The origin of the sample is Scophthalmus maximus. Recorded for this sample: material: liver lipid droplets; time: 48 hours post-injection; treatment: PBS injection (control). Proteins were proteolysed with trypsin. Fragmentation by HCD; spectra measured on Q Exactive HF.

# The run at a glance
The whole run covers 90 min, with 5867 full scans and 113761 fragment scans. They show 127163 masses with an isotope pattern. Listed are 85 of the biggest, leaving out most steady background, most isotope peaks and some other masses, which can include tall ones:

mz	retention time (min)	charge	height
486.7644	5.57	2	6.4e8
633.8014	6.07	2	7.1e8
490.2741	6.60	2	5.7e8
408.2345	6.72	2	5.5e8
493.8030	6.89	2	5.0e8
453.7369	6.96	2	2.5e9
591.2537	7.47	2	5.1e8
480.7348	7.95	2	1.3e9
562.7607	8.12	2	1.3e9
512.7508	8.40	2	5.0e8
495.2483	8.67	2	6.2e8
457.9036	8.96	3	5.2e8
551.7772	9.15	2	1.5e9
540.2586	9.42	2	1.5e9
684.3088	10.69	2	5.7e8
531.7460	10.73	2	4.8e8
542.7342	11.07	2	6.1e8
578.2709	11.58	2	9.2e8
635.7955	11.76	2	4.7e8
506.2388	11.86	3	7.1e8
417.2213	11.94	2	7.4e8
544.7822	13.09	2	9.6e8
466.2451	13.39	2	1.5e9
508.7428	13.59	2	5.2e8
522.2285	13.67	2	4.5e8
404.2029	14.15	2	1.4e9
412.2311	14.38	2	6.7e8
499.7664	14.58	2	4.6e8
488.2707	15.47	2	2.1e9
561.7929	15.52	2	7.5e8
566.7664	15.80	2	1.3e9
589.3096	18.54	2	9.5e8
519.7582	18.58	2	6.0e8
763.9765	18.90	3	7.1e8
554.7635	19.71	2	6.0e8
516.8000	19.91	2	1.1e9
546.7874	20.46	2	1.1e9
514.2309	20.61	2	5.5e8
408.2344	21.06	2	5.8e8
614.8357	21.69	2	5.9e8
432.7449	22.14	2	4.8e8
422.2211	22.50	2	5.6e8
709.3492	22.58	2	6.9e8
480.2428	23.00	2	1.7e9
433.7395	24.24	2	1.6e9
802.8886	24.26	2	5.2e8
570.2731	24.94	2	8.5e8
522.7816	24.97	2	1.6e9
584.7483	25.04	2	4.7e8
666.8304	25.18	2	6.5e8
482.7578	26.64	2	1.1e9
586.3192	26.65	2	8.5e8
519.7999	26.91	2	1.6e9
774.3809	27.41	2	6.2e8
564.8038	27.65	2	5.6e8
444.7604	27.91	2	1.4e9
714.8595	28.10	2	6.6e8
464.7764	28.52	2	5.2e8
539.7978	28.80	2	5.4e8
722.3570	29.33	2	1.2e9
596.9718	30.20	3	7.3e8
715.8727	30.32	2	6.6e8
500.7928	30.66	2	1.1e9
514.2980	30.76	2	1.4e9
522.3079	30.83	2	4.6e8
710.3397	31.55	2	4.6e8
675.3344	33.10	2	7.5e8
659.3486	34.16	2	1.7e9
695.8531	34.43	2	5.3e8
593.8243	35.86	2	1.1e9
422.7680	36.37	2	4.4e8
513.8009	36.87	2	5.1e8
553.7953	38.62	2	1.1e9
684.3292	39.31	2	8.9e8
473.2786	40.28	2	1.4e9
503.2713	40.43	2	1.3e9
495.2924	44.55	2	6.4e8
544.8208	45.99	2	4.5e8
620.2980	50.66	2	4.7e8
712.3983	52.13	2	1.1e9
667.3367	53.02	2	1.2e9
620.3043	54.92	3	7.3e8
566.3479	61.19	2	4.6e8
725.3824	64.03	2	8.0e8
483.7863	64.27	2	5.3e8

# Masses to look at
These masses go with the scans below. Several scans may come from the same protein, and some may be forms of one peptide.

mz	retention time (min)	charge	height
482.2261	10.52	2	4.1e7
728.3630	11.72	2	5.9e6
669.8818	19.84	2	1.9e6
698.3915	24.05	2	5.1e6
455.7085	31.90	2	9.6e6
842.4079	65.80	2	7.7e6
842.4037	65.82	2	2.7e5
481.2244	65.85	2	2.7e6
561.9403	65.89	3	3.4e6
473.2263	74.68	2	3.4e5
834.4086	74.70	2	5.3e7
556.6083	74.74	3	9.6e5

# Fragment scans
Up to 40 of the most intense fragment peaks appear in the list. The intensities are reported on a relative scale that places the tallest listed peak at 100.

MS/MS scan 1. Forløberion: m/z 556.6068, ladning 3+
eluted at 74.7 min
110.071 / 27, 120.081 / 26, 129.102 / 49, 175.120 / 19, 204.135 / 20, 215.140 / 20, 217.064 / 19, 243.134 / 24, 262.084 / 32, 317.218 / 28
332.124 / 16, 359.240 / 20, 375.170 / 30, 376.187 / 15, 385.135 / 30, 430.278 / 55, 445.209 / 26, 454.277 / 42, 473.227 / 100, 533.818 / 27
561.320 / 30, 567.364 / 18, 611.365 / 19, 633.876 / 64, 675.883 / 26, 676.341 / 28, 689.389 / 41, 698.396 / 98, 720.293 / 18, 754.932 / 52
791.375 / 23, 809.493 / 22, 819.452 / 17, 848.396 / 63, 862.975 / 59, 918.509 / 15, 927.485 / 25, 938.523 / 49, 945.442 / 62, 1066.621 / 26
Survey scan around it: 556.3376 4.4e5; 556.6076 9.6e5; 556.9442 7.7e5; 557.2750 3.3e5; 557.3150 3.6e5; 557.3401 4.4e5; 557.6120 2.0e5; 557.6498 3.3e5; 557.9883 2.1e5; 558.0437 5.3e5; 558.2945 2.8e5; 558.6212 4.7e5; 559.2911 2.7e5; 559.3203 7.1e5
What each peak is:
- y1 +R, 175.12
- y3 +AL, 359.24
- y4 +A, 430.28
- y5 +M, 561.32
- y6 +D, 676.34
- y7 +D, 791.38
- y8 +G, 848.40
- y9 +P, 945.44
- y9++, 473.23
- b3 +IFD, 376.19
- PGDD internal, 385.14
- immonium F, 120.08
Match: IFDFSLPGDDMAALR (prob. 99%)
Protein: alcohol dehydrogenase (NADP(+)) (tat, A0A8D3E3R1)

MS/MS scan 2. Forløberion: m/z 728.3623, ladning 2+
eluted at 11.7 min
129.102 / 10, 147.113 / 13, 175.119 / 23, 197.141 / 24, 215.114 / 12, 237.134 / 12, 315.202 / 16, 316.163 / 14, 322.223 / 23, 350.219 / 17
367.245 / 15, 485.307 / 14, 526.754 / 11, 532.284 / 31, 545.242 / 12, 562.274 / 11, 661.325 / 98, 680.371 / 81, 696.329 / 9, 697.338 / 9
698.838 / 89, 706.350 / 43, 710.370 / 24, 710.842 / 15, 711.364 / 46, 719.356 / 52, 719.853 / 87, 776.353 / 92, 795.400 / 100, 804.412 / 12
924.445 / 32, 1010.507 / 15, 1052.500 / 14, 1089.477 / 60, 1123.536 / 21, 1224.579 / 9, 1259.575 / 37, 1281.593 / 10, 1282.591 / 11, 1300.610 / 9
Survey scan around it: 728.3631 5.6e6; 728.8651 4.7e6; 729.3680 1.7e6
What each peak is: nothing assigned
Match: no reliable match

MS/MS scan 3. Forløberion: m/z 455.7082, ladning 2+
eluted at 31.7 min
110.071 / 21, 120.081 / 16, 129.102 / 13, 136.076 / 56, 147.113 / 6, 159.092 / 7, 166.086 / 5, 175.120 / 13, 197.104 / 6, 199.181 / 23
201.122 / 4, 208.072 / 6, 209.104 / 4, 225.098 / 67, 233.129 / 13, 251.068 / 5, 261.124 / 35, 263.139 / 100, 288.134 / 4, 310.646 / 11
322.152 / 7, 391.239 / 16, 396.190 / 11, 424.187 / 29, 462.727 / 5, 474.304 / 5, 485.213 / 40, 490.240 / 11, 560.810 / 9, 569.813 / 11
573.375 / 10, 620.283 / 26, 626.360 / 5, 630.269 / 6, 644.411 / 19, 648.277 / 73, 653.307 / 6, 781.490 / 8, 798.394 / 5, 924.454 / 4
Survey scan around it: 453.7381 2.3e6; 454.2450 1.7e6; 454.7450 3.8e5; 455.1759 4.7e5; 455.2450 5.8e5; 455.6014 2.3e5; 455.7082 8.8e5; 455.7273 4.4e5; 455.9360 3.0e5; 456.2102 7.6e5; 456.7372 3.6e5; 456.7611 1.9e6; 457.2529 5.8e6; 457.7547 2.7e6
What each peak is:
- y1 +F, 166.09
- y2 +P, 263.14
- b2 +SH, 225.10
- b3 +P, 322.15
- b4 +Y, 485.21
- b5 +Y, 648.28
- b5-H2O, 630.27
- a2, 197.10
- a5, 620.28
- PY-CO internal, 233.13
- PY internal, 261.12
- PYY internal, 424.19
- immonium H, 110.07
- immonium F, 120.08
- immonium Y, 136.08
Match: SHPYYPF (prob. 95%)
Protein: alcohol dehydrogenase (NADP(+)) (tat, A0A8D3E3R1)

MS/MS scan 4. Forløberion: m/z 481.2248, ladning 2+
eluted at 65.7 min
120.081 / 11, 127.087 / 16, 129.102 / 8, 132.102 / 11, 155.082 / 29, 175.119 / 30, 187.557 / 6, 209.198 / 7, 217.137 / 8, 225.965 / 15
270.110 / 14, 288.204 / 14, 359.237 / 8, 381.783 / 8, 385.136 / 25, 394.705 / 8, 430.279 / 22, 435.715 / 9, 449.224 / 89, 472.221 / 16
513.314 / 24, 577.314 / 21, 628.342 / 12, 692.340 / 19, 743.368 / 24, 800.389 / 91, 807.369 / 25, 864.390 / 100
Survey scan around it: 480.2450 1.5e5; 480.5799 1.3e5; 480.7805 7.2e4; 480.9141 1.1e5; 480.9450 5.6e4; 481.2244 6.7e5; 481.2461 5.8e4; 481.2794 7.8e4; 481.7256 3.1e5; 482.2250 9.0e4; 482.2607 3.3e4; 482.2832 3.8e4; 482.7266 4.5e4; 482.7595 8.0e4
Against scan 1, this peptide measures about 706.36 Da lighter. Recurring here: scan 1's y1, y3 and y4.
What each peak is:
- y1 +R, 175.12
- y2 +L, 288.20
- y3 +A, 359.24
- y4 +A, 430.28
- y5 +M[Oxidation], 577.31
- y6 +D, 692.34
- y7 +D, 807.37
- y8 +G, 864.39
- b2 +PG, 155.08
- b3 +D, 270.11
- b4 +D, 385.14
- y5-CH4SO, 513.31
- y6-CH4SO, 628.34
- y7-CH4SO, 743.37
- y8-CH4SO, 800.39
- a2, 127.09
- p-CH4SO++, 449.22
- p-H2O++, 472.22
Match: PGDDM[Oxidation]AALR (prob. 99%)
Protein: alcohol dehydrogenase (NADP(+)) (tat, A0A8D3E3R1)

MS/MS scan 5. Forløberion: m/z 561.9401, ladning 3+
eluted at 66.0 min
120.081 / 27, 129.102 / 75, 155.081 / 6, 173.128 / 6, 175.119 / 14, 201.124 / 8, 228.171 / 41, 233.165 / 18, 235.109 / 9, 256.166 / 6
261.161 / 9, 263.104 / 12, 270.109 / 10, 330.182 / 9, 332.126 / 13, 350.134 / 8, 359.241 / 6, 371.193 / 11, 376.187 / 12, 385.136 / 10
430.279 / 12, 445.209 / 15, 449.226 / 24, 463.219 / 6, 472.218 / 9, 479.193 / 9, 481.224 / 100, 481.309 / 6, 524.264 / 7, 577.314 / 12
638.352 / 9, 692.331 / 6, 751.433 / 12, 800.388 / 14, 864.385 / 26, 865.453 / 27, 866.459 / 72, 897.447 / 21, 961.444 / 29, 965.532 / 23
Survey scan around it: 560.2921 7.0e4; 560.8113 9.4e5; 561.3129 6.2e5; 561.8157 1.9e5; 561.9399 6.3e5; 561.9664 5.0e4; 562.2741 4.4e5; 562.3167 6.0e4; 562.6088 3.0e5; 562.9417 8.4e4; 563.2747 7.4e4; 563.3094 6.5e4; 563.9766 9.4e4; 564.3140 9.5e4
Relative to scan 1, this peptide measures about 16.00 Da heavier. The peaks in common include scan 1's b3, y1, y3 and y4. Shifted by that mass, divided by the ion's charge: that scan's y5 to 577.31, y8 to 864.39, y9 to 961.44, y9++ to 481.22.
What each peak is:
- y1 +R, 175.12
- y3 +AL, 359.24
- y4 +A, 430.28
- y5 +M[Oxidation], 577.31
- y8 +GDD, 864.39
- y9 +P, 961.44
- y9++, 481.22
- b2 +IF, 261.16
- b3 +D, 376.19
- y8-CH4SO, 800.39
- y9-CH4SO, 897.45
- y9-CH4SO++, 449.23
- y9-H2O++, 472.22
- a2, 233.17
- AAL internal, 256.17
- PGD internal, 270.11
- DFS-H2O internal, 332.13
- DFS internal, 350.13
- PGDD internal, 385.14
- DFSL internal, 463.22
- immonium F, 120.08
Match: IFDFSLPGDDM[Oxidation]AALR (prob. 98%)
Protein: alcohol dehydrogenase (NADP(+)) (tat, A0A8D3E3R1)

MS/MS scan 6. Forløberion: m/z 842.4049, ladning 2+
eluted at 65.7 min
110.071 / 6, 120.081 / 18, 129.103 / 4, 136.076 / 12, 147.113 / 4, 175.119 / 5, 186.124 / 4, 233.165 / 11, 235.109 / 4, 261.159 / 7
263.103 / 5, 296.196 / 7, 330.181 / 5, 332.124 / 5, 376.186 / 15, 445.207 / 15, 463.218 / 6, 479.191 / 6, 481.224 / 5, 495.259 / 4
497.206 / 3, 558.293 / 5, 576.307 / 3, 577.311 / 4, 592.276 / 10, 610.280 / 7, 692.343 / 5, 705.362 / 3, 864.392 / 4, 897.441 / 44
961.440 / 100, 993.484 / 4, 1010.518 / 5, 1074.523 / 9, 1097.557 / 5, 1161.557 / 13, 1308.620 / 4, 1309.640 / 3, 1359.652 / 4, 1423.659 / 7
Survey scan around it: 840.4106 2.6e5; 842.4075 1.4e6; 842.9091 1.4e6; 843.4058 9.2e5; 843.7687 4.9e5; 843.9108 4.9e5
The same neutral mass as scan 5, in a different charge state and at about the same time. Recurring here: that scan's b2, b3, y1, y5, y8, y9 and y9++.
What each peak is:
- y1 +R, 175.12
- y5, 577.31
- y6 +D, 692.34
- y8 +GD, 864.39
- y9 +P, 961.44
- y9++, 481.22
- y10 +L, 1074.52
- y11 +S, 1161.56
- y12 +F, 1308.62
- y13 +D, 1423.66
- b2 +IF, 261.16
- b3 +D, 376.19
- b5 +FS, 610.28
- y9-CH4SO, 897.44
- y11-CH4SO, 1097.56
- y13-CH4SO, 1359.65
- b5-H2O, 592.28
- b6-H2O, 705.36
- a2, 233.17
- FS internal, 235.11
- FD internal, 263.10
- DFSL internal, 463.22
- FDFS internal, 497.21
- immonium F, 120.08
Match: IFDFSLPGDDM[Oxidation]AALR (prob. 99%)
Protein: alcohol dehydrogenase (NADP(+)) (tat, A0A8D3E3R1)

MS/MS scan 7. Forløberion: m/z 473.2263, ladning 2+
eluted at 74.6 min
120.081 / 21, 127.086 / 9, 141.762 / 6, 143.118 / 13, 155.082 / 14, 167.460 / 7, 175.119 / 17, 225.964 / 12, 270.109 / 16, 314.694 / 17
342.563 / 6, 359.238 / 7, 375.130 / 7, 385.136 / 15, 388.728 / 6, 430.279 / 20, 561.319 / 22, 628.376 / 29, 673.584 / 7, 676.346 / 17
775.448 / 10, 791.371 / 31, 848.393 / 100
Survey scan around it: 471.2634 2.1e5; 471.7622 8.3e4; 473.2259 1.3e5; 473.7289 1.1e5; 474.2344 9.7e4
Relative to scan 4, this peptide measures about 16.00 Da lighter. Recurring here: scan 4's b2, b3, b4, y1, y3 and y4. Shifted by that mass: scan 4's y5 to 561.32, y6 to 676.35, y7 to 791.37, y8 to 848.39.
What each peak is:
- y1 +R, 175.12
- y3 +AL, 359.24
- y4 +A, 430.28
- y5 +M, 561.32
- y6 +D, 676.35
- y7 +D, 791.37
- y8 +G, 848.39
- b2 +PG, 155.08
- b3 +D, 270.11
- b4 +D, 385.14
- a2, 127.09
Match: PGDDMAALR (prob. 99%)
Protein: alcohol dehydrogenase (NADP(+)) (tat, A0A8D3E3R1)

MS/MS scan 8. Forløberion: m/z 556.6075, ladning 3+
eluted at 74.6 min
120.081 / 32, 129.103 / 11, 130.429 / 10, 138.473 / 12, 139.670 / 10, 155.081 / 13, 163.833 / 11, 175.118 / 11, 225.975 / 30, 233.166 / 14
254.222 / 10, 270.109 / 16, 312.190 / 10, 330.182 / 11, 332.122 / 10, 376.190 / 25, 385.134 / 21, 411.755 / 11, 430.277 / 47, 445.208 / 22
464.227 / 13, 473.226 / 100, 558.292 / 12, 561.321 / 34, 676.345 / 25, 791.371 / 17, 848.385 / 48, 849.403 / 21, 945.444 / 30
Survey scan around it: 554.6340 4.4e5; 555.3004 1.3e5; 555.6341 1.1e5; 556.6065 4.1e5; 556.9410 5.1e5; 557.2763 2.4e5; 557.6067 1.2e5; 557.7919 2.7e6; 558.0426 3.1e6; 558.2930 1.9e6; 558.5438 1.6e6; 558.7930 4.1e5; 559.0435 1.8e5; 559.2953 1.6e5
Same precursor as scan 1 and at about the same time. The peaks in common include scan 1's y1, y4, y5, y6, y7, y8, y9 and y9++.
What each peak is:
- y1 +R, 175.12
- y4 +AAL, 430.28
- y5 +M, 561.32
- y6 +D, 676.35
- y7 +D, 791.37
- y8 +G, 848.39
- y9 +P, 945.44
- y9++, 473.23
- b3 +IFD, 376.19
- y9-H2O++, 464.23
- a2, 233.17
- PG internal, 155.08
- PGD internal, 270.11
- PGDD internal, 385.13
- immonium F, 120.08
Match: IFDFSLPGDDMAALR (prob. 99%)
Protein: alcohol dehydrogenase (NADP(+)) (tat, A0A8D3E3R1)

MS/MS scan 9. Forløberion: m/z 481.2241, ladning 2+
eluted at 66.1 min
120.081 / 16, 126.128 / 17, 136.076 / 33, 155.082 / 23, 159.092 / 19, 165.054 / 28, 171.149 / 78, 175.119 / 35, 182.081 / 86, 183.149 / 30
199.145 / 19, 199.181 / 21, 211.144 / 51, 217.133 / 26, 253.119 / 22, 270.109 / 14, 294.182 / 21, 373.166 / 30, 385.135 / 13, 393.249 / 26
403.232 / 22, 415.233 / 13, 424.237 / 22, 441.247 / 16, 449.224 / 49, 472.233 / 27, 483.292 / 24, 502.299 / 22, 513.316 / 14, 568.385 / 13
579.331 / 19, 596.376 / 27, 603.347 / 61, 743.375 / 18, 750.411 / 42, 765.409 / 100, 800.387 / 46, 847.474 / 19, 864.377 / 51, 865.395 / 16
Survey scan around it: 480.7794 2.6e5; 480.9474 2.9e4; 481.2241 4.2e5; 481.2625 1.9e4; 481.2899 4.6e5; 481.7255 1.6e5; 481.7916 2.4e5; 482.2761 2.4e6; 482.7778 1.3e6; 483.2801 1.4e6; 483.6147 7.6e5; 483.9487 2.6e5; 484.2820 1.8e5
The same precursor as scan 4 and at about the same time. Shared peaks include that scan's b2, b3, b4, y1 and y8.
What each peak is:
- y1 +R, 175.12
- y8, 864.38
- b2 +PG, 155.08
- b3 +D, 270.11
- b4 +D, 385.14
- y5-CH4SO, 513.32
- y8-CH4SO, 800.39
- p-CH4SO++, 449.22
Match: PGDDM[Oxidation]AALR (prob. 75%)
Protein: alcohol dehydrogenase (NADP(+)) (tat, A0A8D3E3R1), if the peptide is right

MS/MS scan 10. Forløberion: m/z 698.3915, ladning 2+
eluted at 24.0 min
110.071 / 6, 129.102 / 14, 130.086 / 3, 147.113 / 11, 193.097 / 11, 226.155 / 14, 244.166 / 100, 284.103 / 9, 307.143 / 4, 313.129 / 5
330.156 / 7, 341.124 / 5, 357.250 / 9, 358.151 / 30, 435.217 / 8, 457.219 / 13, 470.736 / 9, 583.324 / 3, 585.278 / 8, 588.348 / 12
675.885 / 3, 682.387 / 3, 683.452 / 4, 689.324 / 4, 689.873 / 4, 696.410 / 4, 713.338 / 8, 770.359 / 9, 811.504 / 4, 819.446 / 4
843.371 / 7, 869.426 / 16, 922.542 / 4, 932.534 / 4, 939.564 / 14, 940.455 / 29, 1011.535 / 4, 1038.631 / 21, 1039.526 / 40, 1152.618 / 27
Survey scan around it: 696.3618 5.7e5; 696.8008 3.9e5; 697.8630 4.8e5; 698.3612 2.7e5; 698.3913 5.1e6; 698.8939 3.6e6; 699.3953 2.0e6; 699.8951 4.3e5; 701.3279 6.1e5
What each peak is:
- y1 +K, 147.11
- y2 +P, 244.17
- y3 +I, 357.25
- y7, 683.45
- y8 +Q, 811.50
- y9 +Q, 939.56
- y10 +V, 1038.63
- y11++ +H, 588.35
- b2 +[Carbamidomethyl]-YH, 358.15
- b3 +V, 457.22
- b4 +Q, 585.28
- b5 +Q, 713.34
- b6 +G, 770.36
- b7 +V, 869.43
- b7++, 435.22
- b8 +A, 940.46
- b8++, 470.74
- b9 +V, 1039.53
- b10 +I, 1152.62
- y1-H2O, 129.10
- y1-NH3, 130.09
- y2-H2O, 226.16
- y9-NH3, 922.54
- a1, 193.10
- a2, 330.16
- a9, 1011.54
- p-NH3++, 689.87
- immonium H, 110.07
Match: [Carbamidomethyl]-YHVQQGVAVIPK (prob. 75%); or YH[Carbamidomethyl]VQQGVAVIPK (prob. 5%)
Protein: alcohol dehydrogenase (NADP(+)) (tat, A0A8D3E3R1)

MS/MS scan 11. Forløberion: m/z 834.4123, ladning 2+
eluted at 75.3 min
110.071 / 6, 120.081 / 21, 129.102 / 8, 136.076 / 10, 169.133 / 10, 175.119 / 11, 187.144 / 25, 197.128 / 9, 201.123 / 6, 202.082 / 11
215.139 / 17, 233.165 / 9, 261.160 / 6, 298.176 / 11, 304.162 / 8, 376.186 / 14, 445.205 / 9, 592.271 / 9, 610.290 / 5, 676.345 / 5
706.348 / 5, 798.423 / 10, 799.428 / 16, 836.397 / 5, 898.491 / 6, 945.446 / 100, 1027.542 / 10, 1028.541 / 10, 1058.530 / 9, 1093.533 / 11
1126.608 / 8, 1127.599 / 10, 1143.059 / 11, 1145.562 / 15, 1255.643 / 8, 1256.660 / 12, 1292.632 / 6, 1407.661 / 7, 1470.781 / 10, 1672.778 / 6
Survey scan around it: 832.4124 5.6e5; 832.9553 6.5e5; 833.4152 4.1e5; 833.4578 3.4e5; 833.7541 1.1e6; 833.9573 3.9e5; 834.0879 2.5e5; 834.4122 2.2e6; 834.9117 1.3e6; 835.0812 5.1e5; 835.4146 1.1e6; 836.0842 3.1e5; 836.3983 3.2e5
Same neutral mass as scan 8, at another charge. Shared peaks include that scan's b3, y1, y6 and y9.
What each peak is:
- y1 +R, 175.12
- y6, 676.35
- y9 +PGD, 945.45
- y10 +L, 1058.53
- y11 +S, 1145.56
- y12 +F, 1292.63
- y13 +D, 1407.66
- b2 +IF, 261.16
- b3 +D, 376.19
- b5 +FS, 610.29
- b5-H2O, 592.27
- a2, 233.17
- SL internal, 201.12
- SLP internal, 298.18
- immonium F, 120.08
Match: IFDFSLPGDDMAALR (prob. 99%)
Protein: alcohol dehydrogenase (NADP(+)) (tat, A0A8D3E3R1)

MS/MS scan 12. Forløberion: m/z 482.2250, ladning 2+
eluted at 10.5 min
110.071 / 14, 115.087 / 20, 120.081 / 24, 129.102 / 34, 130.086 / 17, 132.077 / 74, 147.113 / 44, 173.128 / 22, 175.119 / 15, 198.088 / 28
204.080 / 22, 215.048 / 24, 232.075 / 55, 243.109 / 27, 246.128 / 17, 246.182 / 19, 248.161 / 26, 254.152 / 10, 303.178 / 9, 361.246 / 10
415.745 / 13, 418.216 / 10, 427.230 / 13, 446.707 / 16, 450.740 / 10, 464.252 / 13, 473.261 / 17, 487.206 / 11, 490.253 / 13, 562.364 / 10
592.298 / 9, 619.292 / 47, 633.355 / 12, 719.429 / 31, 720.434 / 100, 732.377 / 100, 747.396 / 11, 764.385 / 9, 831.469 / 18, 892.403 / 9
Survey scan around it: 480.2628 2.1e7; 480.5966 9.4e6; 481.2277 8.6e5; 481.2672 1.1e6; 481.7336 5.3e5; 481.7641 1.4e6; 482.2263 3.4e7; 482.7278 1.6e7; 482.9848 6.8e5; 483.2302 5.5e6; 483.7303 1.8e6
What each peak is:
- y1 +K, 147.11
- y2 +V, 246.18
- y4 +DE, 490.25
- y5 +E, 619.29
- y6 +L, 732.38
- y7 +C[Carbamidomethyl], 892.40
- y7++, 446.71
- b2 +AC[Carbamidomethyl], 232.08
- y1-H2O, 129.10
- y1-NH3, 130.09
- a2, 204.08
- LEDE internal, 487.21
Match: AC[Carbamidomethyl]LEDEVK (prob. 99%)
Protein: alcohol dehydrogenase (NADP(+)) (tat, A0A8D3E3R1)

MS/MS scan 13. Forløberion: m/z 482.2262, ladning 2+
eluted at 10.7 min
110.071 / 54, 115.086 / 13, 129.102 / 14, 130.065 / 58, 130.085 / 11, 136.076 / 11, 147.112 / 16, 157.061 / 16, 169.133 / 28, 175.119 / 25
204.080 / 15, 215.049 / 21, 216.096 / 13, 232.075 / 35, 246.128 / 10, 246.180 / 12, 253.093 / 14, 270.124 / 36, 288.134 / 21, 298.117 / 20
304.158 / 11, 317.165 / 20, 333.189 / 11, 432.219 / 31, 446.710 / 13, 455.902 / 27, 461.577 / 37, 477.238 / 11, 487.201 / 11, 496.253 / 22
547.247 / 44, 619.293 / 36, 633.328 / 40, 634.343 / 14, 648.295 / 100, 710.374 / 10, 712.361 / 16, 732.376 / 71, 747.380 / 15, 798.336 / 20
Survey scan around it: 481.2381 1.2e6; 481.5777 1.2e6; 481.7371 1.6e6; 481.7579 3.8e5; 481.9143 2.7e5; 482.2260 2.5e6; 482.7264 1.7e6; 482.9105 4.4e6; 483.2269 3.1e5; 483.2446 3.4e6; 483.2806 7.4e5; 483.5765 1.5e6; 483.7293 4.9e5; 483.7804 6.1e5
The same precursor as scan 12 and at about the same time. Shared peaks include scan 12's b2, y1, y2, y5, y6 and y7++.
What each peak is:
- y1 +K, 147.11
- y2 +V, 246.18
- y5 +EDE, 619.29
- y6 +L, 732.38
- y7++ +C[Carbamidomethyl], 446.71
- b2 +AC[Carbamidomethyl], 232.08
- y1-H2O, 129.10
- y1-NH3, 130.09
- a2, 204.08
- a3, 317.17
- LEDE internal, 487.20
Match: AC[Carbamidomethyl]LEDEVK (prob. 99%)
Protein: alcohol dehydrogenase (NADP(+)) (tat, A0A8D3E3R1)

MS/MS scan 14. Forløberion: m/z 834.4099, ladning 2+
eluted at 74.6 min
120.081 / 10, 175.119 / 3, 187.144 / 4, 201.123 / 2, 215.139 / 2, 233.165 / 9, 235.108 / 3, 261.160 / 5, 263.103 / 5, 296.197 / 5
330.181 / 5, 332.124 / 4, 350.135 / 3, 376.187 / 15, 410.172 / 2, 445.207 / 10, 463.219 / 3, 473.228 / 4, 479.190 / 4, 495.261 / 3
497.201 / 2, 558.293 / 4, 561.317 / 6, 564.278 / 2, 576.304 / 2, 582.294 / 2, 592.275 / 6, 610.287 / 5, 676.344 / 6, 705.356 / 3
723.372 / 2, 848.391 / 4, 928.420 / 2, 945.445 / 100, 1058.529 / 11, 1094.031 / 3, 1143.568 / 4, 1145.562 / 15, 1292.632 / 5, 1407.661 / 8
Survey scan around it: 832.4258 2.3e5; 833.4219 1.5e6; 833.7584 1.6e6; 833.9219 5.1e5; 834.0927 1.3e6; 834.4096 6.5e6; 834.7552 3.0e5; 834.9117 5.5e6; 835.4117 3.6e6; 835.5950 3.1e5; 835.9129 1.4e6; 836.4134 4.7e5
Same neutral mass as scan 8, in a different charge state and at about the same time. Recurring here: that scan's b3, y1, y5, y6, y8, y9 and y9++.
What each peak is:
- y1 +R, 175.12
- y5, 561.32
- y6 +D, 676.34
- y8 +GD, 848.39
- y9 +P, 945.45
- y9++, 473.23
- y10 +L, 1058.53
- y11 +S, 1145.56
- y12 +F, 1292.63
- y13 +D, 1407.66
- b2 +IF, 261.16
- b3 +D, 376.19
- b5 +FS, 610.29
- b6 +L, 723.37
- y9-NH3, 928.42
- y11-H2O++, 564.28
- b5-H2O, 592.28
- b6-H2O, 705.36
- a2, 233.17
- a5, 582.29
- SL internal, 201.12
- FS internal, 235.11
- FD internal, 263.10
- DFS-H2O internal, 332.12
- DFS internal, 350.14
- FDF internal, 410.17
- DFSL internal, 463.22
- FDFS internal, 497.20
- immonium F, 120.08
Match: IFDFSLPGDDMAALR (prob. 99%)
Protein: alcohol dehydrogenase (NADP(+)) (tat, A0A8D3E3R1)

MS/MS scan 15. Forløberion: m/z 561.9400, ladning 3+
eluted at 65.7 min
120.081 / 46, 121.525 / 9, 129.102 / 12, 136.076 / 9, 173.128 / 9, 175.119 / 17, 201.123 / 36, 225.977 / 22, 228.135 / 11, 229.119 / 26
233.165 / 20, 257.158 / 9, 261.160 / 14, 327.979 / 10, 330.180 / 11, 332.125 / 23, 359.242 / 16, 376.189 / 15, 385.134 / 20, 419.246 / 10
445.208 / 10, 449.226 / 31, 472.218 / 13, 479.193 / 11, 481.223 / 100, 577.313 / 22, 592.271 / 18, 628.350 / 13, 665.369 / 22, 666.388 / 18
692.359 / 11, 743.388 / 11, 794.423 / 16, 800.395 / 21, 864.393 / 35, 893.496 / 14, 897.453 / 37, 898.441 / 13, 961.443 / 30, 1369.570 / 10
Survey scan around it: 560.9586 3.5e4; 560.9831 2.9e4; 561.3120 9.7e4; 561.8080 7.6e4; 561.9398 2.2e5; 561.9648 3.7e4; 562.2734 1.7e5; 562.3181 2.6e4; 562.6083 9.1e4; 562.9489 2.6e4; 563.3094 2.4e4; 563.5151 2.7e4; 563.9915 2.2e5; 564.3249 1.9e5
The same precursor as scan 5 and at about the same time. The peaks in common include that scan's b2, b3, y1, y3, y5, y8, y9 and y9++.
What each peak is:
- y1 +R, 175.12
- y3 +AL, 359.24
- y5 +M[Oxidation]A, 577.31
- y8 +GDD, 864.39
- y9 +P, 961.44
- y9++, 481.22
- b2 +IF, 261.16
- b3 +D, 376.19
- y8-CH4SO, 800.40
- y9-CH4SO++, 449.23
- y9-H2O++, 472.22
- b5-H2O, 592.27
- a2, 233.17
- SL-CO internal, 173.13
- SL internal, 201.12
- PGDD internal, 385.13
- immonium F, 120.08
Match: IFDFSLPGDDM[Oxidation]AALR (prob. 99%)
Protein: alcohol dehydrogenase (NADP(+)) (tat, A0A8D3E3R1)

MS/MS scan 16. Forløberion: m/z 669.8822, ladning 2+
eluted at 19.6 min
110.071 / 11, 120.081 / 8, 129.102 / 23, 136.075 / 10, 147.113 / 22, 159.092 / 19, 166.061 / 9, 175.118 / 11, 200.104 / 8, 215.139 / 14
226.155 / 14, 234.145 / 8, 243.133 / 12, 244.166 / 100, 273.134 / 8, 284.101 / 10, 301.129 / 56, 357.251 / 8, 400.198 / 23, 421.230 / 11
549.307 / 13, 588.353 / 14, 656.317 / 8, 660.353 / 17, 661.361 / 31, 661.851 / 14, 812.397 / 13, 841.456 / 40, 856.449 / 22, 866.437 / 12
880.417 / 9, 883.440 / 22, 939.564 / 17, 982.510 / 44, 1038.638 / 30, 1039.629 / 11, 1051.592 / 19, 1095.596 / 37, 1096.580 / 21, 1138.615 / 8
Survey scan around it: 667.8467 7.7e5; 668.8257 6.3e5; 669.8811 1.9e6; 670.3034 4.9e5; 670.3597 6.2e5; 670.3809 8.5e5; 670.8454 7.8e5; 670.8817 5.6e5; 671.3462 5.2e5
What each peak is:
- y1 +K, 147.11
- y2 +P, 244.17
- y3 +I, 357.25
- y9, 939.56
- y10 +V, 1038.64
- y11++ +H, 588.35
- b2 +YH, 301.13
- b3 +V, 400.20
- b5 +QQ, 656.32
- b7 +GV, 812.40
- b8 +A, 883.44
- b9 +V, 982.51
- b10 +I, 1095.60
- y1-H2O, 129.10
- y2-H2O, 226.16
- a2, 273.13
- p-NH3++, 661.36
- immonium H, 110.07
- immonium Y, 136.08
Match: YHVQQGVAVIPK (prob. 99%)
Protein: alcohol dehydrogenase (NADP(+)) (tat, A0A8D3E3R1)

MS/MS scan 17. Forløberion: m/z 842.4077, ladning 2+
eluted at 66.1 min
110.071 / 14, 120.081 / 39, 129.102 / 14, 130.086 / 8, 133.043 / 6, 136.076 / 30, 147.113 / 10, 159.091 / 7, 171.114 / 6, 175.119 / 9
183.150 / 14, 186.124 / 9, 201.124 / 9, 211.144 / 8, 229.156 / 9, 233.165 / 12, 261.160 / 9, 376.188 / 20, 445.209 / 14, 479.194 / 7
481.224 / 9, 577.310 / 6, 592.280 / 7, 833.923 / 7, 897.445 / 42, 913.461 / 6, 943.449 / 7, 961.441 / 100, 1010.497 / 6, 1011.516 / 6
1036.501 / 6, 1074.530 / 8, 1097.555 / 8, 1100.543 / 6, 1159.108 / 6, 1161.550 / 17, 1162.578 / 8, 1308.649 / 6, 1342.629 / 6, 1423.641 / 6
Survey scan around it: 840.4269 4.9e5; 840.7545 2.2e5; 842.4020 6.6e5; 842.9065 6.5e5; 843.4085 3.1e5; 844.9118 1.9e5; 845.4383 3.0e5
The same neutral mass as scan 5, in a different charge state and at about the same time. Shared peaks include that scan's b2, b3, y1, y5, y9 and y9++.
What each peak is:
- y1 +R, 175.12
- y5, 577.31
- y9, 961.44
- y9++, 481.22
- y10 +L, 1074.53
- y11 +S, 1161.55
- y12 +F, 1308.65
- y13 +D, 1423.64
- b2 +IF, 261.16
- b3 +D, 376.19
- y9-CH4SO, 897.45
- y9-H2O, 943.45
- y11-CH4SO, 1097.56
- b5-H2O, 592.28
- a2, 233.17
- LP-CO internal, 183.15
- SL internal, 201.12
- LP internal, 211.14
- immonium F, 120.08
Match: IFDFSLPGDDM[Oxidation]AALR (prob. 99%)
Protein: alcohol dehydrogenase (NADP(+)) (tat, A0A8D3E3R1)

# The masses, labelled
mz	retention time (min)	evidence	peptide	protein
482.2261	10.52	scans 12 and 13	AC[Carbamidomethyl]LEDEVK	tat
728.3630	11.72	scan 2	unknown	-
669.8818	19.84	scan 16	YHVQQGVAVIPK	tat
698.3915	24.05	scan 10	[Carbamidomethyl]-YHVQQGVAVIPK (site uncertain)	tat
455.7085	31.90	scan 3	SHPYYPF	tat
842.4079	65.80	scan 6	IFDFSLPGDDM[Oxidation]AALR	tat
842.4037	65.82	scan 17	IFDFSLPGDDM[Oxidation]AALR	tat
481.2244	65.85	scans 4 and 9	PGDDM[Oxidation]AALR	tat
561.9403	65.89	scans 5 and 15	IFDFSLPGDDM[Oxidation]AALR	tat
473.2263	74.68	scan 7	PGDDMAALR	tat
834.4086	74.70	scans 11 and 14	IFDFSLPGDDMAALR	tat
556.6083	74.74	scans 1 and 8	IFDFSLPGDDMAALR	tat

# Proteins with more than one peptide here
- Scans 1, 3, 4, 5, 6, 7, 8, 10, 11, 12, 13, 14, 15, 16 and 17: 5 peptides of alcohol dehydrogenase (NADP(+)) (tat, A0A8D3E3R1). These scans cover residues 460-471, 484-498 and 506-520 of its 521 residues. Scan 9 may belong here too.